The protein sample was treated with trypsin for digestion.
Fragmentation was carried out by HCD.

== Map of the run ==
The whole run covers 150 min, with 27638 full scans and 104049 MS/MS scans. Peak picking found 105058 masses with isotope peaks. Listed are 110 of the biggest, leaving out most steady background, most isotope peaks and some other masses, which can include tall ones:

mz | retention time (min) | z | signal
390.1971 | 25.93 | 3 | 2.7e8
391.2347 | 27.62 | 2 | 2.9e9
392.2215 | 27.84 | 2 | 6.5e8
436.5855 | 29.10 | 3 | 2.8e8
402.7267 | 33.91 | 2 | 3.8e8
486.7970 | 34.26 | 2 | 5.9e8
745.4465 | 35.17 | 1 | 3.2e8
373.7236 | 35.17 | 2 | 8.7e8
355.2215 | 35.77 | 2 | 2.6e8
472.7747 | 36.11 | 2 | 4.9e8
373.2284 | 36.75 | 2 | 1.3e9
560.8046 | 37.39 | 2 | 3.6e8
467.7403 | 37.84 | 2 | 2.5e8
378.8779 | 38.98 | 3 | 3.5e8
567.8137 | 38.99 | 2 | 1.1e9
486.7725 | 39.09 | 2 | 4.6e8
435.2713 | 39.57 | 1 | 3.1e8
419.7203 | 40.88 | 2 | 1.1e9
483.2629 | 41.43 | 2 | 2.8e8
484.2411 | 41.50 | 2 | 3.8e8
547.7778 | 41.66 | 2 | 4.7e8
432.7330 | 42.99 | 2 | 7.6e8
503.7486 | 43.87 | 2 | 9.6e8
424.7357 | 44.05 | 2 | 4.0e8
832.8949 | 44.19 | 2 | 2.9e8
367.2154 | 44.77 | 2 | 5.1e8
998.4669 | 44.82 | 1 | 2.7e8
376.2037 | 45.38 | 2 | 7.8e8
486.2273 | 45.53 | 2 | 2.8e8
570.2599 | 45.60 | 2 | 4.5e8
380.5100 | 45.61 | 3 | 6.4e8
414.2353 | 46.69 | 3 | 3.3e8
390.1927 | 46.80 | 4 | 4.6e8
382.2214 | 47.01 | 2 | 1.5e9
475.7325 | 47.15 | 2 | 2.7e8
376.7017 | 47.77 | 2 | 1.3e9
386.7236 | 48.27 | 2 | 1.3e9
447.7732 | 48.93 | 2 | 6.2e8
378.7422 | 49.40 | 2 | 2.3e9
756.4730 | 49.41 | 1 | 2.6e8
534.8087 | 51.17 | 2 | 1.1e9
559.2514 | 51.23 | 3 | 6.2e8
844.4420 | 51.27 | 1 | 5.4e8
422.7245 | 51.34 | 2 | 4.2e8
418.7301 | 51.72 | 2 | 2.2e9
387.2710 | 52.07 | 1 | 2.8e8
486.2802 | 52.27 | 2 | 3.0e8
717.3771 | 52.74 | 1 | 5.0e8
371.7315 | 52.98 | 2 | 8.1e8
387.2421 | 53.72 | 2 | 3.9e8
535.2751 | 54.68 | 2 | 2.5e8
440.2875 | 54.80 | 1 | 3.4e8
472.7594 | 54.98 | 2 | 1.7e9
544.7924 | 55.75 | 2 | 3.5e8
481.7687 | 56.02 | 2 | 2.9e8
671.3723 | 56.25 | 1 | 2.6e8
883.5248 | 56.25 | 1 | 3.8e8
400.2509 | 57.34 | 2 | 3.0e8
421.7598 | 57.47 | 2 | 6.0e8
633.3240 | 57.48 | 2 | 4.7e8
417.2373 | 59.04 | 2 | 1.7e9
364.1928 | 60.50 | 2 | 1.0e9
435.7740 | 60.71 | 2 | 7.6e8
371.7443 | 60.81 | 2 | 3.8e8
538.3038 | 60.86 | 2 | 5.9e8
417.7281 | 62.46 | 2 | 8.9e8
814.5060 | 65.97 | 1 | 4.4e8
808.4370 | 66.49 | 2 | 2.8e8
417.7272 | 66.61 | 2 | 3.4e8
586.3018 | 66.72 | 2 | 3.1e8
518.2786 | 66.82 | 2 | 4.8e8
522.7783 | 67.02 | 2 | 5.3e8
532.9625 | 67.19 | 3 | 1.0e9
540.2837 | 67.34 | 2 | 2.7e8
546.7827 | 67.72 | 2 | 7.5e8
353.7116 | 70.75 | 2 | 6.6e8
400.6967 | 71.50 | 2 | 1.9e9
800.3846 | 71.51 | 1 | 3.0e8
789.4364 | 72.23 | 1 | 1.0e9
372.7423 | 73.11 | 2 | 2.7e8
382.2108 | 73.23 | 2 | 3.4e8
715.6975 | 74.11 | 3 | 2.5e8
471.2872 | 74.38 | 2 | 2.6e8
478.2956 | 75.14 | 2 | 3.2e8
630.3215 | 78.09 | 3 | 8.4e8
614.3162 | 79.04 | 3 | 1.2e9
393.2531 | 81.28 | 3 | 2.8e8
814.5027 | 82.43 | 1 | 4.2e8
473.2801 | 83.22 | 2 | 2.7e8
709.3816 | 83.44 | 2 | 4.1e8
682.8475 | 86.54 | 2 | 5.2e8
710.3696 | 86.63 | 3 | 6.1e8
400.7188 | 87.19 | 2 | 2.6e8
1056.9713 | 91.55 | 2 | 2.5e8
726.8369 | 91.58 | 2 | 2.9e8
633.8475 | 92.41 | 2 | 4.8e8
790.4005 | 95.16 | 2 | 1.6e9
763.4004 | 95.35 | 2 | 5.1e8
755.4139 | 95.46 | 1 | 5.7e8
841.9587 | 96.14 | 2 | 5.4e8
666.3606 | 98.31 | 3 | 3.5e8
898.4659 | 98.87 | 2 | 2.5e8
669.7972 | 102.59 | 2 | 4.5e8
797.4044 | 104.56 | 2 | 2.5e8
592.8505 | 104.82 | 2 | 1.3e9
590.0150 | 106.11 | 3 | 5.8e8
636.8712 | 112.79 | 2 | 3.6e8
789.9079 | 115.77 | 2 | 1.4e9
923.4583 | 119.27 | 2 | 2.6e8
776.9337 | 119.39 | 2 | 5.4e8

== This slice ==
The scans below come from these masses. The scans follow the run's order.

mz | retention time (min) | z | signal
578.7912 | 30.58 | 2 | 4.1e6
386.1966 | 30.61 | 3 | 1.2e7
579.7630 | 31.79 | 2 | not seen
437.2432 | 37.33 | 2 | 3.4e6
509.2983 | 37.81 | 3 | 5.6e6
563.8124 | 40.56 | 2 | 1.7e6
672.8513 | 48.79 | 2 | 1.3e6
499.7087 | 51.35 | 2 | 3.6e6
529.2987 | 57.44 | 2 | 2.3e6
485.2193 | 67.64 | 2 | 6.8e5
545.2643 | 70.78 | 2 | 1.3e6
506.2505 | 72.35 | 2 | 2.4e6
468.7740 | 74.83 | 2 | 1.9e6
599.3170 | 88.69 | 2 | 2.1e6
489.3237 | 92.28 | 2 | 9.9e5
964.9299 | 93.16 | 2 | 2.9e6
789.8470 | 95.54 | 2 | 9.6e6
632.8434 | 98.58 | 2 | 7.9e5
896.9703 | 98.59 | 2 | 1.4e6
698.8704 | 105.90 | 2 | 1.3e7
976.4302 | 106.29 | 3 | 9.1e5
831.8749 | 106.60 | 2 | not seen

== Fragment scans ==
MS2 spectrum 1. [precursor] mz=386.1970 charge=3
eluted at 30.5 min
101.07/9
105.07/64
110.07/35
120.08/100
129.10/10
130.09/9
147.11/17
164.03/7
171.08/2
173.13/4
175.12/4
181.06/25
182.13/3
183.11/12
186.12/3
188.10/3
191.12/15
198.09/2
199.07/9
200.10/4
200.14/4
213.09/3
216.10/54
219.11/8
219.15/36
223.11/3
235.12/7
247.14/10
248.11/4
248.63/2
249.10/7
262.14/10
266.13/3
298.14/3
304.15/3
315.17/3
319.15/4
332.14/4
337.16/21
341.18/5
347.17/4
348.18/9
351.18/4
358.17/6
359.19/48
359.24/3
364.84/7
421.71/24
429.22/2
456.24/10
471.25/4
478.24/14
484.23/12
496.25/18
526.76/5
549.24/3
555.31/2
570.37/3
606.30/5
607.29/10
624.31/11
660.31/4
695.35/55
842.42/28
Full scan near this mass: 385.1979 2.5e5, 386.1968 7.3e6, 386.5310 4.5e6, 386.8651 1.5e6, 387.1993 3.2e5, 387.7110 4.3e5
Interpreted peaks: y1 +K = 147.11, y2 +D = 262.14, y3 +P = 359.19, y4 +H = 496.25, y4++ = 248.63, y5 +Q = 624.31, y6 +A = 695.35, y6++ = 348.18, y7 +F = 842.42, y7++ = 421.71, y8++ +V = 471.25, b2 +SQ = 216.10, b3 +V = 315.17, y1-H2O = 129.10, y1-NH3 = 130.09, y3-H2O = 341.18, y4-H2O = 478.24, y5-H2O = 606.30, y5-NH3 = 607.29, y5-NH3++ = 304.15, y9-NH3++ = 526.76, b2-H2O = 198.09, b2-NH3 = 199.07, b3-NH3 = 298.14, a2 = 188.10, internal-FA-CO = 191.12, internal-AQ = 200.10, internal-PD = 213.09, internal-FA = 219.11, internal-VF-CO = 219.15, internal-HP = 235.12, internal-VF = 247.14, internal-QH = 266.13, internal-AQH = 337.16, internal-FAQ = 347.17, internal-FAQH = 484.23, Q immonium = 101.07, H immonium = 110.07, F immonium = 120.08
Best candidate: SQVFAQHPDK (confident)

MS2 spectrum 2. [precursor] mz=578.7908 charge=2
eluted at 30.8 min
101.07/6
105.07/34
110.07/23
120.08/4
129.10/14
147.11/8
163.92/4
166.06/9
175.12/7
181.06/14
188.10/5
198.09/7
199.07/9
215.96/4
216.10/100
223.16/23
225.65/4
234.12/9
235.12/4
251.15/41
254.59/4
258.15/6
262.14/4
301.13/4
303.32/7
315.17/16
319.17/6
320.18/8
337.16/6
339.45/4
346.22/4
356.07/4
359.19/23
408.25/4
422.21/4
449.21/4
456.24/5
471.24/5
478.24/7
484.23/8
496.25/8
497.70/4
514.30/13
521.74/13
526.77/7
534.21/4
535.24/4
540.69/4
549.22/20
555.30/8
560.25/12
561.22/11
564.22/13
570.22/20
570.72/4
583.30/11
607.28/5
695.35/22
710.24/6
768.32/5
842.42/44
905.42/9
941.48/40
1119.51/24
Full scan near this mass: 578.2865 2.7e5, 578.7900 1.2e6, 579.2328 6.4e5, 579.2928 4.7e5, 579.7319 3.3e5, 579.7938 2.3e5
Same neutral mass as scan 1, at another charge and at about the same time. Shared peaks include scan 1's b3, y1, y2, y3, y4, y6, y7 and y8++.
Interpreted peaks: y1 +K = 147.11, y2 +D = 262.14, y3 +P = 359.19, y4 +H = 496.25, y6 +AQ = 695.35, y7 +F = 842.42, y8 +V = 941.48, y8++ = 471.24, b2 +SQ = 216.10, b3 +V = 315.17, y1-H2O = 129.10, y4-H2O = 478.24, y5-NH3 = 607.28, y9-NH3++ = 526.77, b2-H2O = 198.09, b2-NH3 = 199.07, a2 = 188.10, internal-HP = 235.12, internal-AQH = 337.16, internal-FAQH = 484.23, Q immonium = 101.07, H immonium = 110.07, F immonium = 120.08
Best candidate: SQVFAQHPDK (confident)

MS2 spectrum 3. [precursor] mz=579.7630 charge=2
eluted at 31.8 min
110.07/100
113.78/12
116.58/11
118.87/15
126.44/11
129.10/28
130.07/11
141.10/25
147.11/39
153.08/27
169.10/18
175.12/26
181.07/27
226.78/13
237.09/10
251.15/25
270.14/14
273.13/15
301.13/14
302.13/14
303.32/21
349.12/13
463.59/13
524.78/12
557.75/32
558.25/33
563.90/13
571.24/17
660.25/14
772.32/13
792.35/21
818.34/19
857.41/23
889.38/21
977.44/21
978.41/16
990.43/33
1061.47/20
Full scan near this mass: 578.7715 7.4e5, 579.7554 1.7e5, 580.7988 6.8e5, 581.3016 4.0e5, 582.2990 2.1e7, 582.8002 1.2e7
Interpreted peaks: y1 +R = 175.12, y6 = 818.34, y7 +A = 889.38, y8 +T = 990.43, y9 +A = 1061.47, b2 +PA = 169.10, b3 +T = 270.14, b6 +ADD = 571.24, a2 = 141.10, H immonium = 110.07
Best candidate: PATADDEHFR (confident)

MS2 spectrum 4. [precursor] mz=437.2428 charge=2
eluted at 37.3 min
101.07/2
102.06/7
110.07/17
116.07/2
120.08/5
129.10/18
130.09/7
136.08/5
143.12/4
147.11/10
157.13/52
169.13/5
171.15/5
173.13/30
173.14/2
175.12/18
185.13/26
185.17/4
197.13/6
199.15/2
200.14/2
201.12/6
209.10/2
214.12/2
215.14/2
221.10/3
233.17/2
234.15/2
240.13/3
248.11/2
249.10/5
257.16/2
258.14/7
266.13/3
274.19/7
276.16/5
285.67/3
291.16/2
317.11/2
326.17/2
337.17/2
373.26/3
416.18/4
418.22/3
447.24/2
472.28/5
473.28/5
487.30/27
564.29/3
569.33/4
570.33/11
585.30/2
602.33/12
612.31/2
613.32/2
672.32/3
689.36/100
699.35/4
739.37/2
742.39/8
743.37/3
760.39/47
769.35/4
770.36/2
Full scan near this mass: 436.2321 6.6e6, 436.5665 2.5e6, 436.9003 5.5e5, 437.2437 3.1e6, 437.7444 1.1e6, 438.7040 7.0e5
Interpreted peaks: y1 +R = 175.12, y2 +V = 274.19, y3 +V = 373.26, y4 +N = 487.30, y5 +D = 602.33, y6 +S = 689.36, y7 +A = 760.39, b2 +LA = 185.13, y2-NH3 = 257.16, y5-NH3 = 585.30, y7-NH3 = 743.37, a2 = 157.13, internal-VV-CO = 171.15, internal-VV = 199.15, internal-NV = 214.12, internal-SDN = 317.11, internal-SDNV = 416.18
Best candidate: LASDNVVR (confident)

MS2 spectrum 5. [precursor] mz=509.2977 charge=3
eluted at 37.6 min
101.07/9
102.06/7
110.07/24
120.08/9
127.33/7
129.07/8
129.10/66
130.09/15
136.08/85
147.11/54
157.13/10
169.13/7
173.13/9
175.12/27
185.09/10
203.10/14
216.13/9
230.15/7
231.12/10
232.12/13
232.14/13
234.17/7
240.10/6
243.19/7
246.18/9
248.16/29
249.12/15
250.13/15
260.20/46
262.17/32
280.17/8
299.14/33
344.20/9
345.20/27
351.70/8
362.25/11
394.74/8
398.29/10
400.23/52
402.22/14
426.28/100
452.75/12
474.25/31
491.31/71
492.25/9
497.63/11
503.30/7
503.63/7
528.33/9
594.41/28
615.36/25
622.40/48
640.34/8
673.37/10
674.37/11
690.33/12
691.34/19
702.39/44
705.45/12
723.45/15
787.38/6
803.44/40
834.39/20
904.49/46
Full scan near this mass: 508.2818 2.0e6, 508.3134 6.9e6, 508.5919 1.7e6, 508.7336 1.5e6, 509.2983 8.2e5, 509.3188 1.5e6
Interpreted peaks: y1 +R = 175.12, y3 +PQ = 400.23, y4 +K = 528.33, y5 +S = 615.36, y6 +S = 702.39, y6++ = 351.70, y7 +T = 803.44, y7++ = 402.22, y8 +T = 904.49, y8++ = 452.75, b4 = 426.28, b5++ +P = 262.17, b6 +V = 622.40, b7 +T = 723.45, b7-H2O = 705.45, a4 = 398.29, a6 = 594.41, p-H2O+++ = 503.30, p-NH3+++ = 503.63, Q immonium = 101.07
Best candidate: RGVLPVTTSSKPQR (confident)

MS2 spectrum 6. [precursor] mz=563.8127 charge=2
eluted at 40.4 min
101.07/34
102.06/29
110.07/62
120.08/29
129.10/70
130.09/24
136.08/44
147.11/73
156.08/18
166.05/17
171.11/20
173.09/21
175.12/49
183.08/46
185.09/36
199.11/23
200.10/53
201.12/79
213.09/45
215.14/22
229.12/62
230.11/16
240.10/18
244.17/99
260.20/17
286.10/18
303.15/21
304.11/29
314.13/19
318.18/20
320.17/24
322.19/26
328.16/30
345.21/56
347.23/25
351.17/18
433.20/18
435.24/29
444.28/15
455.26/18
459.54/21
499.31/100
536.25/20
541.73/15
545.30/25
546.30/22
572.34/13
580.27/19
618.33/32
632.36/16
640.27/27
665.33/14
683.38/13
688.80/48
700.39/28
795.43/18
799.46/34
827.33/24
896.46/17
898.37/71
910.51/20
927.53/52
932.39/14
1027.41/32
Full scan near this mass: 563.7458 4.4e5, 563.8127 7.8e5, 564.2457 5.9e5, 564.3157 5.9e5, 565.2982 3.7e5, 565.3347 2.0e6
Interpreted peaks: y1 +K = 147.11, y2 +P = 244.17, y4 +SL = 444.28, y5 +Q = 572.34, y6 +Q = 700.39, y7 +V = 799.46, y8 +Q = 927.53, b2 +AQ = 200.10, b3 +Q = 328.16, y1-H2O = 129.10, y1-NH3 = 130.09, y6-NH3 = 683.38, y8-NH3 = 910.51, y8-H2O++ = 455.26, b2-NH3 = 183.08, Q immonium = 101.07
Best candidate: AQQVQQSLPK (confident)

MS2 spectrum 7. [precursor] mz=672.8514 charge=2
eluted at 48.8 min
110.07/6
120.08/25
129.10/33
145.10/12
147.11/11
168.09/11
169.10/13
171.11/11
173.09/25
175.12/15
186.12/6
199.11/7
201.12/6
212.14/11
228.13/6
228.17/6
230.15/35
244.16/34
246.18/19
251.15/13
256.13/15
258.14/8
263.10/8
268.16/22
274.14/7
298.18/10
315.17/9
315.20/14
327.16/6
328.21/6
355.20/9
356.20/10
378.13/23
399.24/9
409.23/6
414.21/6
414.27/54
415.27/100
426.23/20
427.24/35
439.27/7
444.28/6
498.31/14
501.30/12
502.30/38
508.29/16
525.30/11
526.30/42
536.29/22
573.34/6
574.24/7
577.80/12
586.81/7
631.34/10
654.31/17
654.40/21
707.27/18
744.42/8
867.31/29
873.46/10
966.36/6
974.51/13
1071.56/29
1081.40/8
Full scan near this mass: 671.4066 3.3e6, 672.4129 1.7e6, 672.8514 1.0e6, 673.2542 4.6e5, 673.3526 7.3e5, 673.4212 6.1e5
Interpreted peaks: y1 +K = 147.11, y3 +PA = 315.20, y6 +STQ = 631.34, y7 +L = 744.42, y8 +E = 873.46, y9 +T = 974.51, y10 +P = 1071.56, y10++ = 536.29, y11++ +T = 586.81, b2 +TA = 173.09, b3 +T = 274.14, y1-H2O = 129.10, y2-NH3 = 201.12, y3-NH3 = 298.18, y4-NH3 = 426.23, y11-H2O++ = 577.80, b3-H2O = 256.13, a2 = 145.10, internal-TQP = 327.16
Best candidate: TATPTELSTQPAK (confident)

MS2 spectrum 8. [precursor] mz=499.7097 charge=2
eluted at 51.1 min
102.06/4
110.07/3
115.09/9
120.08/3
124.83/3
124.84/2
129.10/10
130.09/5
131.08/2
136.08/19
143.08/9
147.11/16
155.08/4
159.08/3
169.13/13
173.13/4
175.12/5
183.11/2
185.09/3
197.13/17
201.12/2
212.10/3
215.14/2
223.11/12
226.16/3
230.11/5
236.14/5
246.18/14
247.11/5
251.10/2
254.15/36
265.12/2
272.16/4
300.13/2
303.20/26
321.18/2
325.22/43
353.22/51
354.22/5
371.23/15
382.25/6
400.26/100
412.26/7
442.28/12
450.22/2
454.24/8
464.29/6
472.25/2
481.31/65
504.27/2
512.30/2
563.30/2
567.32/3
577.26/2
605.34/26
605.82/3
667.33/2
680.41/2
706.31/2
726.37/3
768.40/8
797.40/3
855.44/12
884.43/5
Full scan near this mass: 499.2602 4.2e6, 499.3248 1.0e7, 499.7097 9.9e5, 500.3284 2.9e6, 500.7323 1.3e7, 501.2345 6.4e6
Interpreted peaks: y1 +K = 147.11, y4 +DWE = 577.26, y5 +E = 706.31, y1-H2O = 129.10, y1-NH3 = 130.09, a1 = 102.06, a2 = 265.12, Y immonium = 136.08
Best candidate: EYEDWEK (possible)

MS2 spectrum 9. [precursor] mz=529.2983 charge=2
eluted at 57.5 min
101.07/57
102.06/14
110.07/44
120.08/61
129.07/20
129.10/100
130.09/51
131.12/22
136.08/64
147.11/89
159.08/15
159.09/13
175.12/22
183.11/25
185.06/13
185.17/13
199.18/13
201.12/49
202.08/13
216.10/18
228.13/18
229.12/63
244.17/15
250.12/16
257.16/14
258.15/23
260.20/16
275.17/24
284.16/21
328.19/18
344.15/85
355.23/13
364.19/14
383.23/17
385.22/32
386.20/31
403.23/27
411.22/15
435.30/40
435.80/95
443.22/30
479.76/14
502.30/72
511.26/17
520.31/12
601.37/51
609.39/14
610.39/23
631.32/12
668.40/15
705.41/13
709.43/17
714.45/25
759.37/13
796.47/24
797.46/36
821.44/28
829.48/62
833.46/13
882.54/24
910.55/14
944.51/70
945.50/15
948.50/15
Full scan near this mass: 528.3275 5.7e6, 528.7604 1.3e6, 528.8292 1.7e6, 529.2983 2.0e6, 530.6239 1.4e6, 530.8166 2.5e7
Interpreted peaks: y1 +K = 147.11, y2 +Q = 275.17, y3 +Q = 403.23, y4 +V = 502.30, y5 +V = 601.37, y6 +L = 714.45, y7 +D = 829.48, y8 +D = 944.51, b2 +ID = 229.12, b3 +D = 344.15, y1-H2O = 129.10, y1-NH3 = 130.09, y2-H2O = 257.16, y2-NH3 = 258.15, y3-H2O = 385.22, y3-NH3 = 386.20, a2 = 201.12, internal-DLV = 328.19, internal-DDLV = 443.22, Q immonium = 101.07
Best candidate: IDDLVVQQK (confident)

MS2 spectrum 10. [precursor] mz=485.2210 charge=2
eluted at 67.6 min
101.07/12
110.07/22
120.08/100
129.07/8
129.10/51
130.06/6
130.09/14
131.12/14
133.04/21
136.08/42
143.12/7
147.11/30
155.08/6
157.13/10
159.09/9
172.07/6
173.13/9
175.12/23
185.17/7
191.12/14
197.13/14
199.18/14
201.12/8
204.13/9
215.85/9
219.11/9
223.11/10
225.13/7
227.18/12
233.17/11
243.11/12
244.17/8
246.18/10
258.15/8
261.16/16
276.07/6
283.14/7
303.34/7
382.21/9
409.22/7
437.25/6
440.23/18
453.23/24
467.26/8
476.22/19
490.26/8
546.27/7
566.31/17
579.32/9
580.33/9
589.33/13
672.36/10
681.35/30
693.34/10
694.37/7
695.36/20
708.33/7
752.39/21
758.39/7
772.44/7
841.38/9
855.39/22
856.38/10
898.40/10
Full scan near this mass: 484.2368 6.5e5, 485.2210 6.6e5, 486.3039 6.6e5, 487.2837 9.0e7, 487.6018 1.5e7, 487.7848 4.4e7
Interpreted peaks: y1 +R = 175.12, y3 +FM = 453.23, y4 +I = 566.31, y5 +D = 681.35, y6 +C(cam) = 841.38, y7 +G = 898.40, b2 +AG = 129.07, a2 = 101.07, p-H2O++ = 476.22, F immonium = 120.08, C(cam) immonium = 133.04
Best candidate: AGC(cam)DIFMR (probable); or AGC(cam)DLFMR (unlikely)
Leucine and isoleucine cannot be told apart here.

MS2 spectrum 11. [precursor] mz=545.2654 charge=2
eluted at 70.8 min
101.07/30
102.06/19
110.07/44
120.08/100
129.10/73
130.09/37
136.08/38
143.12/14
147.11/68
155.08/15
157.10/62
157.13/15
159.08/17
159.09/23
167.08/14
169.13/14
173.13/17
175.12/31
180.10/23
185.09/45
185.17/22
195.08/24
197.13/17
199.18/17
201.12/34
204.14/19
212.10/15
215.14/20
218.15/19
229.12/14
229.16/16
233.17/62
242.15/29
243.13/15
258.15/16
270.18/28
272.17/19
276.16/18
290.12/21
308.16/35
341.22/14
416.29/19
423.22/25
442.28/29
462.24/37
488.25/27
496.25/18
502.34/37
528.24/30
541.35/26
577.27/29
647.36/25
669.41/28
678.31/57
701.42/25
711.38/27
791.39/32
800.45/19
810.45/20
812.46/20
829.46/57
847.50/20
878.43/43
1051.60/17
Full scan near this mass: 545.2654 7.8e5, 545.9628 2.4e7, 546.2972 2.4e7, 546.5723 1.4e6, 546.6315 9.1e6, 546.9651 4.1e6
Interpreted peaks: y1 +K = 147.11, y2 +E = 276.16, y3 +W = 462.24, y4 +D = 577.27, y5 +T = 678.31, y6 +L = 791.39, y7 +S = 878.43, y8++ +P = 488.25, b2 +NP = 212.10, y1-H2O = 129.10, y1-NH3 = 130.09, y2-H2O = 258.15, b2-NH3 = 195.08, b5-NH3 = 496.25, E immonium = 102.06, W immonium = 159.09
Best candidate: NPSLTDWEK (confident)
Probably mixed in: GMTMQVAVPR [z=2] - y1 = 175.12, y2 = 272.17, b3 = 290.12, y4 = 442.28, y5 = 541.35, y6 = 669.41, y7 = 800.45

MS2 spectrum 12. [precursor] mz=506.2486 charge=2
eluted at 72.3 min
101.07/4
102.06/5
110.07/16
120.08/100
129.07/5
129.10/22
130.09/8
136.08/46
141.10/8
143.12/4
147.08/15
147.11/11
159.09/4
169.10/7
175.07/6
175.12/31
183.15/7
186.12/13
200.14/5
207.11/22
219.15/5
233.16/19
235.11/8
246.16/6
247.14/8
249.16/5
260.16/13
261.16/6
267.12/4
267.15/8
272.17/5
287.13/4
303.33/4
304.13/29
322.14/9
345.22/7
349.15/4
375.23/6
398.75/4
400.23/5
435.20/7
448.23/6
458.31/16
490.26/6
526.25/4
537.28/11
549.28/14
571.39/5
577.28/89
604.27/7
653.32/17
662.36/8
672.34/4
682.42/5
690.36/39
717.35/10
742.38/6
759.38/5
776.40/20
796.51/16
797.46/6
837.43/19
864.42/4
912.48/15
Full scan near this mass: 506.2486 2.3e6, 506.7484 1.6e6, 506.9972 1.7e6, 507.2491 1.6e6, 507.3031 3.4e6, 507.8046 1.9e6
Interpreted peaks: y1 +R = 175.12, y3 +ME = 435.20, y5 +AA = 577.28, y6 +I = 690.36, y7 +F = 837.43, b2 +SS = 175.07, b3 +F = 322.14, y2-NH3 = 287.13, b3-H2O = 304.13, a2 = 147.08, internal-SF-CO = 207.11, internal-FI-CO = 233.16, internal-SF = 235.11, internal-FI = 261.16, E immonium = 102.06, F immonium = 120.08
Best candidate: SSFIAAMER (confident)

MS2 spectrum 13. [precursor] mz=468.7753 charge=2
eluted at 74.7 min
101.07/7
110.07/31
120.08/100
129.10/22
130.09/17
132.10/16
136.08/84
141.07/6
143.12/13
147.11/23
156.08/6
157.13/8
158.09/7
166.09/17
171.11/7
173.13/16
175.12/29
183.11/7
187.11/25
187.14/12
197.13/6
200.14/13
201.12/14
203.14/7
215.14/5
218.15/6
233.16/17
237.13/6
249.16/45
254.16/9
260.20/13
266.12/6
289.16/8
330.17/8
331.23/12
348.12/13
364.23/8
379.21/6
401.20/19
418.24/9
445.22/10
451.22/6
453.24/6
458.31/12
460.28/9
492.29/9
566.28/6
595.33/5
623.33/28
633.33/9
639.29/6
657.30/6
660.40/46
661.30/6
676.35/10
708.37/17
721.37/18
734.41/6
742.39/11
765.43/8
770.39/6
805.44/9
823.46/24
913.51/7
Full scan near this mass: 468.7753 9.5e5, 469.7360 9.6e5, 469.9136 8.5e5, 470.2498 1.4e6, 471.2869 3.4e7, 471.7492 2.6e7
Interpreted peaks: y1 +K = 147.11, y2 +L = 260.20, y3 +A = 331.23, y4 +E = 460.28, y6 +SI = 660.40, y7 +Y = 823.46, y1-H2O = 129.10, y1-NH3 = 130.09, a2 = 249.16, internal-SIE = 330.17, internal-SIEA = 401.20, Y immonium = 136.08
Best candidate: IYSIEALK (probable)

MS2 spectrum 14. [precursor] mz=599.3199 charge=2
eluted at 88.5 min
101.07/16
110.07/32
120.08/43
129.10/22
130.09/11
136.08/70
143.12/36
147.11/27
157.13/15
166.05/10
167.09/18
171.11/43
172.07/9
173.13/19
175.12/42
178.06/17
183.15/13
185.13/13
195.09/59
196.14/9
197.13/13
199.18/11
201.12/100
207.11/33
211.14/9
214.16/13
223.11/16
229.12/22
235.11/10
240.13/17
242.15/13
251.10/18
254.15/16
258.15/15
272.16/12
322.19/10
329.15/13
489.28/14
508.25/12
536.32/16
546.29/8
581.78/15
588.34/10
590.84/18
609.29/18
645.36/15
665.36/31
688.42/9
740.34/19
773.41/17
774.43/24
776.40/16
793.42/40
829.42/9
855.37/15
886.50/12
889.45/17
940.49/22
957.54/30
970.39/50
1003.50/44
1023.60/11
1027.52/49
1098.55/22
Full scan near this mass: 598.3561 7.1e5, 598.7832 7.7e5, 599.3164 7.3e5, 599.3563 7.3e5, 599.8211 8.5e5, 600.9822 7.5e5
Interpreted peaks: y1 +R = 175.12, y2 +F = 322.19, y4 +TL = 536.32, y5 +E = 665.36, y6 +Q = 793.42, y7 +F = 940.49, y8 +S = 1027.52, y9 +A = 1098.55, b2 +VA = 171.11, b3 +S = 258.15, y6-NH3 = 776.40, b3-H2O = 240.13, a2 = 143.12, Q immonium = 101.07, F immonium = 120.08
Best candidate: VASFQETLFR (confident)

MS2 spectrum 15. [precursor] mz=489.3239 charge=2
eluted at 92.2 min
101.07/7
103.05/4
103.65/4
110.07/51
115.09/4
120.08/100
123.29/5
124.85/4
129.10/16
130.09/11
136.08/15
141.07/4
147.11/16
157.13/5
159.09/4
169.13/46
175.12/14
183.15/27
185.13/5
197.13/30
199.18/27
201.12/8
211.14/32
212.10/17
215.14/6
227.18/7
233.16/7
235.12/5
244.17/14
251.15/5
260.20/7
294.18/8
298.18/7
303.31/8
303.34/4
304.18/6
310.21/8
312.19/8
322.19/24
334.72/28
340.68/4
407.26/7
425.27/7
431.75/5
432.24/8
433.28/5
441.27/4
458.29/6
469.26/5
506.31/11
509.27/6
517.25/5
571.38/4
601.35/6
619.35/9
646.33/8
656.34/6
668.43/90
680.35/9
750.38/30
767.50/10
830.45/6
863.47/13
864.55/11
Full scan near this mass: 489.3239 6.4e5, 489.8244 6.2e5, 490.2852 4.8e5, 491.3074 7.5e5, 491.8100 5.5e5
Interpreted peaks: y1 +K = 147.11, y2 +P = 244.17, y4 +TL = 458.29, y5 +I = 571.38, y6 +P = 668.43, y6++ = 334.72, y7 +V = 767.50, y8 +P = 864.55, b2 +IP = 211.14, b3 +V = 310.21, b4 +P = 407.26, y1-H2O = 129.10, y1-NH3 = 130.09, y4-NH3 = 441.27, a2 = 183.15, internal-PVP = 294.18, internal-PIT = 312.19, internal-PITL = 425.27
Best candidate: IPVPITLPK (confident)

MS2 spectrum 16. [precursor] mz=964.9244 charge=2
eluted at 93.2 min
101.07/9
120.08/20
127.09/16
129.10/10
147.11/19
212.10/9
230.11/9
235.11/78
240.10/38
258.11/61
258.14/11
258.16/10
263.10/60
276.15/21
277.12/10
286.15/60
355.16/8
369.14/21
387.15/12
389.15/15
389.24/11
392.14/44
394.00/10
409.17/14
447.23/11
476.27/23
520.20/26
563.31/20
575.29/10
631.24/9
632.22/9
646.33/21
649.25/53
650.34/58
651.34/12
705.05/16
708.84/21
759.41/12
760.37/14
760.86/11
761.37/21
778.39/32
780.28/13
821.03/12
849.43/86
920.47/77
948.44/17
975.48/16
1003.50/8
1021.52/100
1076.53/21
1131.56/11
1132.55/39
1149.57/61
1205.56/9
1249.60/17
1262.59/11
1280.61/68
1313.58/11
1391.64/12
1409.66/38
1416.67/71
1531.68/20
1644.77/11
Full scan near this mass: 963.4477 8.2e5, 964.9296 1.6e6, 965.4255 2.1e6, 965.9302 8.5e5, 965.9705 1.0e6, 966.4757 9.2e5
Interpreted peaks: y1 +K = 147.11, y2 +E = 276.15, y3 +I = 389.24, y4 +S = 476.27, y5 +S = 563.31, y7 +QS = 778.39, y8 +A = 849.43, y9 +A = 920.47, y10 +T = 1021.52, y11 +Q = 1149.57, y11++ = 575.29, y12 +M = 1280.61, y13 +E = 1409.66, b2 +DF = 263.10, b3 +E = 392.14, b4 +Q = 520.20, b5 +E = 649.25, b6 +M = 780.28, y1-H2O = 129.10, y2-H2O = 258.14, y7-NH3 = 761.37, y10-H2O = 1003.50, y11-H2O = 1131.56, y11-NH3 = 1132.55, y12-H2O = 1262.59, y13-H2O = 1391.64, b5-H2O = 631.24, b5-NH3 = 632.22, a2 = 235.11, internal-QT-H2O = 212.10, internal-QT = 230.11, internal-EQ-H2O = 240.10, internal-EQ = 258.11, internal-FE = 277.12, internal-EQE-H2O = 369.14, internal-EQE = 387.15, internal-QEM = 389.15, Q immonium = 101.07, F immonium = 120.08
Best candidate: DFEQEMQTAAQSSSIEK (probable)

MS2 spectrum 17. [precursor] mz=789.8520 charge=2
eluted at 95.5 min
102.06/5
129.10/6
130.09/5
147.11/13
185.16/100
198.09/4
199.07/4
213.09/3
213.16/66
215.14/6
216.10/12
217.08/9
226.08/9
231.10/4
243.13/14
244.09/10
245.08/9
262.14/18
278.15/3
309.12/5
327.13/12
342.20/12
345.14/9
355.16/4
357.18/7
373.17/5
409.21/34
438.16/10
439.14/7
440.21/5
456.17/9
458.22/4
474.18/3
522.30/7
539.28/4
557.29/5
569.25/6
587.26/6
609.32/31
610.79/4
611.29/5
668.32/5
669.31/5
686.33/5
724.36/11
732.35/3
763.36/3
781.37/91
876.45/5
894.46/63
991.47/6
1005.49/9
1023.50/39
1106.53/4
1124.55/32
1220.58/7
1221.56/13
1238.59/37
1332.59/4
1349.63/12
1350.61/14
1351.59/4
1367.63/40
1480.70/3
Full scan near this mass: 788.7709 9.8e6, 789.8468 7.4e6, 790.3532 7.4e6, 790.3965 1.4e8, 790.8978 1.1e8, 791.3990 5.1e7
Interpreted peaks: y1 +K = 147.11, y2 +M = 278.15, y7 = 876.45, y8 +D = 991.47, b2 +DE = 245.08, y1-H2O = 129.10, y1-NH3 = 130.09, a2 = 217.08, E immonium = 102.06
Best candidate: DEDDLDENELLMK (probable)

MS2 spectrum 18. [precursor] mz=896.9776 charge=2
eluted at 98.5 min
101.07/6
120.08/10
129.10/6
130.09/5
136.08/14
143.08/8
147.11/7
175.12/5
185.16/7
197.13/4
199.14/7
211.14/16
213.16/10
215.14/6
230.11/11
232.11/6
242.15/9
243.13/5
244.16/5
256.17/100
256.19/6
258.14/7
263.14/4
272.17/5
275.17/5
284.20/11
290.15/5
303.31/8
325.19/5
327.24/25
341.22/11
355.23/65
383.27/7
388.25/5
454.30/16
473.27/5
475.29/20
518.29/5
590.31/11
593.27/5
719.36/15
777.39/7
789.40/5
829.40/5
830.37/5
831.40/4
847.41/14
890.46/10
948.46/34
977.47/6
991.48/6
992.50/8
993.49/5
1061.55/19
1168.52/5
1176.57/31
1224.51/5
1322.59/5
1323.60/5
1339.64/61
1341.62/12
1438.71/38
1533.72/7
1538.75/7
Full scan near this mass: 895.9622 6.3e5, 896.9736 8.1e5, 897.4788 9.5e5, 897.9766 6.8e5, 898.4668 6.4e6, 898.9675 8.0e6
Interpreted peaks: y1 +K = 147.11, y2 +Q = 275.17, y3 +L = 388.25, y4 +S = 475.29, y5 +D = 590.31, y6 +E = 719.36, y8 +TQ = 948.46, y9 +I = 1061.55, y10 +D = 1176.57, y11 +Y = 1339.64, y12 +V = 1438.71, b2 +AA = 143.08, b3 +L = 256.17, b4 +V = 355.23, b5 +V = 454.30, y1-H2O = 129.10, y1-NH3 = 130.09, y2-NH3 = 258.14, y7-H2O = 829.40, a4 = 327.24, internal-LV-CO = 185.16, internal-IT-H2O = 197.13, internal-VV = 199.14, internal-LV = 213.16, internal-IT = 215.14, internal-TQ = 230.11, internal-LQ = 242.15, internal-VY = 263.14, internal-ALV = 284.20, internal-ALVV = 383.27, Q immonium = 101.07, Y immonium = 136.08
Best candidate: AALVVYDITQEDSLQK (probable)

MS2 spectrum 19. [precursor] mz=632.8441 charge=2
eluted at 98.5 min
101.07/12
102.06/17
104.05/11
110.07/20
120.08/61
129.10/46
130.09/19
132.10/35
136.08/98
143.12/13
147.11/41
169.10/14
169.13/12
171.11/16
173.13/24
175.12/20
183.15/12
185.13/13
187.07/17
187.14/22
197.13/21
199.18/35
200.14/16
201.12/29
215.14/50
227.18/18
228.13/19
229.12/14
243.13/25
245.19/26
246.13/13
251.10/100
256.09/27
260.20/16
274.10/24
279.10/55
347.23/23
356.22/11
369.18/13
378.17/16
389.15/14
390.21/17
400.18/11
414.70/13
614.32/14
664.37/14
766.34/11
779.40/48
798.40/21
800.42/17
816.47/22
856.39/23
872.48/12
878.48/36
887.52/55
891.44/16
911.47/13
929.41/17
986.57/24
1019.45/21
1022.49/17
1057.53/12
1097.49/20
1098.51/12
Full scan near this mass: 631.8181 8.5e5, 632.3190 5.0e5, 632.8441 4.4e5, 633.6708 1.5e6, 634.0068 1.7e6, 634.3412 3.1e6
Interpreted peaks: y1 +K = 147.11, y2 +I = 260.20, y3 +S = 347.23, y7 = 816.47, y8 +A = 887.52, y9 +V = 986.57, b2 +DY = 279.10, b3 +V = 378.17, y1-H2O = 129.10, y1-NH3 = 130.09, a2 = 251.10, internal-ELI = 356.22, E immonium = 102.06, Y immonium = 136.08
Best candidate: DYVANELISIK (confident)

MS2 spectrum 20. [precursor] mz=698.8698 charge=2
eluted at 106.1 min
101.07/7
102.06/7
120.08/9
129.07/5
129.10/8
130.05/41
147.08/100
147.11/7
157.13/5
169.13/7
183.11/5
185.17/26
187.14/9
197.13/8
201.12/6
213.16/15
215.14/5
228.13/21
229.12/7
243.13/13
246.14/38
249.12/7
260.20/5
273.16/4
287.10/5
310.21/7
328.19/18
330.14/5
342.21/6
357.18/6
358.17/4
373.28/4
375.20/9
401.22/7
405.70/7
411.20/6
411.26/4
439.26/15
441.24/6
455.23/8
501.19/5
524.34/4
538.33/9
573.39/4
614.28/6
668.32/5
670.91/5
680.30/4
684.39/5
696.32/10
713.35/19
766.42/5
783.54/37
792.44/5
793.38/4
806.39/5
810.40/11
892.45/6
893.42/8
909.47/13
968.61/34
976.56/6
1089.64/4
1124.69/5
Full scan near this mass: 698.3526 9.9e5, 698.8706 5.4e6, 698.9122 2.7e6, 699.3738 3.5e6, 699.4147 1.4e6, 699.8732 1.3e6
Interpreted peaks: y1 +Q = 147.08, y2 +V = 246.14, y6 = 684.39, b2 +VI = 213.16, b3 +D = 328.19, b7 = 713.35, b8 +P = 810.40, b9 +V = 909.47, y1-H2O = 129.07, y1-NH3 = 130.05, y2-H2O = 228.13, y2-NH3 = 229.12, y3-H2O = 357.18, b7-NH3 = 696.32, b8-NH3 = 793.38, b9-NH3 = 892.45, a2 = 185.17, internal-PV-CO = 169.13, internal-PV = 197.13, internal-IE-CO = 215.14, internal-IE = 243.13, internal-DGN = 287.10, internal-PVI = 310.21, internal-VIE = 342.21, internal-PVIE = 439.26, internal-PVIEV = 538.33, Q immonium = 101.07, E immonium = 102.06
Best candidate: VIDVDGNPVIEVQ (confident)

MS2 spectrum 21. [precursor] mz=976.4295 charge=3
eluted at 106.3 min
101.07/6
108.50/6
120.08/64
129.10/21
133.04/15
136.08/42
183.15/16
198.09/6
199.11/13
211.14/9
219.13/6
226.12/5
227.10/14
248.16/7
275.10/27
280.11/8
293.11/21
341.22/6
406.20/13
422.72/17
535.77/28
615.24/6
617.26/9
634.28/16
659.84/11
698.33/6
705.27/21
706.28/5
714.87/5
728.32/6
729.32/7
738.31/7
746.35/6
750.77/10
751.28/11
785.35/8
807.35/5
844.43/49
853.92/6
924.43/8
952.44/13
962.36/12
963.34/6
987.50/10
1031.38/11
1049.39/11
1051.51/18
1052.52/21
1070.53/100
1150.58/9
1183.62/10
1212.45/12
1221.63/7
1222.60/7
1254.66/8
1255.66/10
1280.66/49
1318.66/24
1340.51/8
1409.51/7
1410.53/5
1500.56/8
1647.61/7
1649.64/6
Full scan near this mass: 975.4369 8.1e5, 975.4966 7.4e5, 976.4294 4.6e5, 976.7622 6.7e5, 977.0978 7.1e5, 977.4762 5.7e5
Interpreted peaks: y7 = 844.43, y7++ = 422.72, y9 +PE = 1070.53, y9++ = 535.77, y10 +L = 1183.62, y11 +P = 1280.66, b8 = 962.36, b9 +S = 1049.39, b10 +Y = 1212.45, b11 +Q = 1340.51, b12++ +C(cam) = 750.77, b13 +F = 1647.61, y1-H2O = 129.10, y9-H2O = 1052.52, b9-H2O = 1031.38, internal-PL-CO = 183.15, internal-PE-CO = 199.11, internal-PL = 211.14, internal-PE = 227.10, internal-PSQTHF = 698.33, internal-PFDSYQ = 738.31, Q immonium = 101.07, F immonium = 120.08, C(cam) immonium = 133.04, Y immonium = 136.08
Best candidate: C(pyrocam)DTDKPFDSYQC(cam)FPLPEPSQTHFK (unlikely)

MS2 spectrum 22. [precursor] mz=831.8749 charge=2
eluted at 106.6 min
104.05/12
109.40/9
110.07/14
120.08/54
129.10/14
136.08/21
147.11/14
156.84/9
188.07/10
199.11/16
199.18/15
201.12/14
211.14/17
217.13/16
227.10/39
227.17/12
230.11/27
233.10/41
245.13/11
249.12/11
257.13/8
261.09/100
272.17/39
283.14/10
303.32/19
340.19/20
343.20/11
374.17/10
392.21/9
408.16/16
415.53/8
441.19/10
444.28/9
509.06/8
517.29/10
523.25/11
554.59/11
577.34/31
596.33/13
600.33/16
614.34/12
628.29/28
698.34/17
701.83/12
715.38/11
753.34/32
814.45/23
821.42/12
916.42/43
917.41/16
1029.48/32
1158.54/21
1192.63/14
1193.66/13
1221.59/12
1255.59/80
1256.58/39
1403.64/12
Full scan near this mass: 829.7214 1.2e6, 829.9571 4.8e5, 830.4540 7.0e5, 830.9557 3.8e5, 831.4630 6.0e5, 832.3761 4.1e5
Interpreted peaks: y1 +K = 147.11, y4 +SGT = 392.21, y5 +M = 523.25, y7 +TE = 753.34, y8 +Y = 916.42, y9 +L = 1029.48, y10 +E = 1158.54, y11 +P = 1255.59, y11++ = 628.29, y12++ +F = 701.83, b2 +ME = 261.09, b3 +F = 408.16, y1-H2O = 129.10, a2 = 233.10, internal-PE-CO = 199.11, internal-FP-CO = 217.13, internal-PE = 227.10, internal-FP = 245.13, internal-PEL = 340.19, internal-EFP = 374.17, M immonium = 104.05, F immonium = 120.08, Y immonium = 136.08
Best candidate: MEFPELYTEMSGTK (confident)

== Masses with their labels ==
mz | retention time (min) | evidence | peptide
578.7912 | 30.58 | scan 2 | SQVFAQHPDK
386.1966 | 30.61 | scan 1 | SQVFAQHPDK
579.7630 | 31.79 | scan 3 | PATADDEHFR
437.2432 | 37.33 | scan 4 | LASDNVVR
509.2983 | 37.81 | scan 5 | RGVLPVTTSSKPQR
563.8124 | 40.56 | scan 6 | AQQVQQSLPK
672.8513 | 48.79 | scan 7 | TATPTELSTQPAK
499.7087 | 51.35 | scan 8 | EYEDWEK (uncertain)
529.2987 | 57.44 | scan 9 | IDDLVVQQK
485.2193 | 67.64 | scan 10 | AGC(cam)DIFMR
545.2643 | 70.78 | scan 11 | NPSLTDWEK
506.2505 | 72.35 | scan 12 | SSFIAAMER
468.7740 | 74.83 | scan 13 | IYSIEALK
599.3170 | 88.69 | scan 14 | VASFQETLFR
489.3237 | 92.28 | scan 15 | IPVPITLPK
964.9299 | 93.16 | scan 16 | DFEQEMQTAAQSSSIEK
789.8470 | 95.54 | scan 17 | DEDDLDENELLMK
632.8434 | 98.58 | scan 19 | DYVANELISIK
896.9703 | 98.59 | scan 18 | AALVVYDITQEDSLQK
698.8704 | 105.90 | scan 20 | VIDVDGNPVIEVQ
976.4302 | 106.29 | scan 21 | C(pyrocam)DTDKPFDSYQC(cam)FPLPEPSQTHFK (only a guess)
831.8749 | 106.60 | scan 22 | MEFPELYTEMSGTK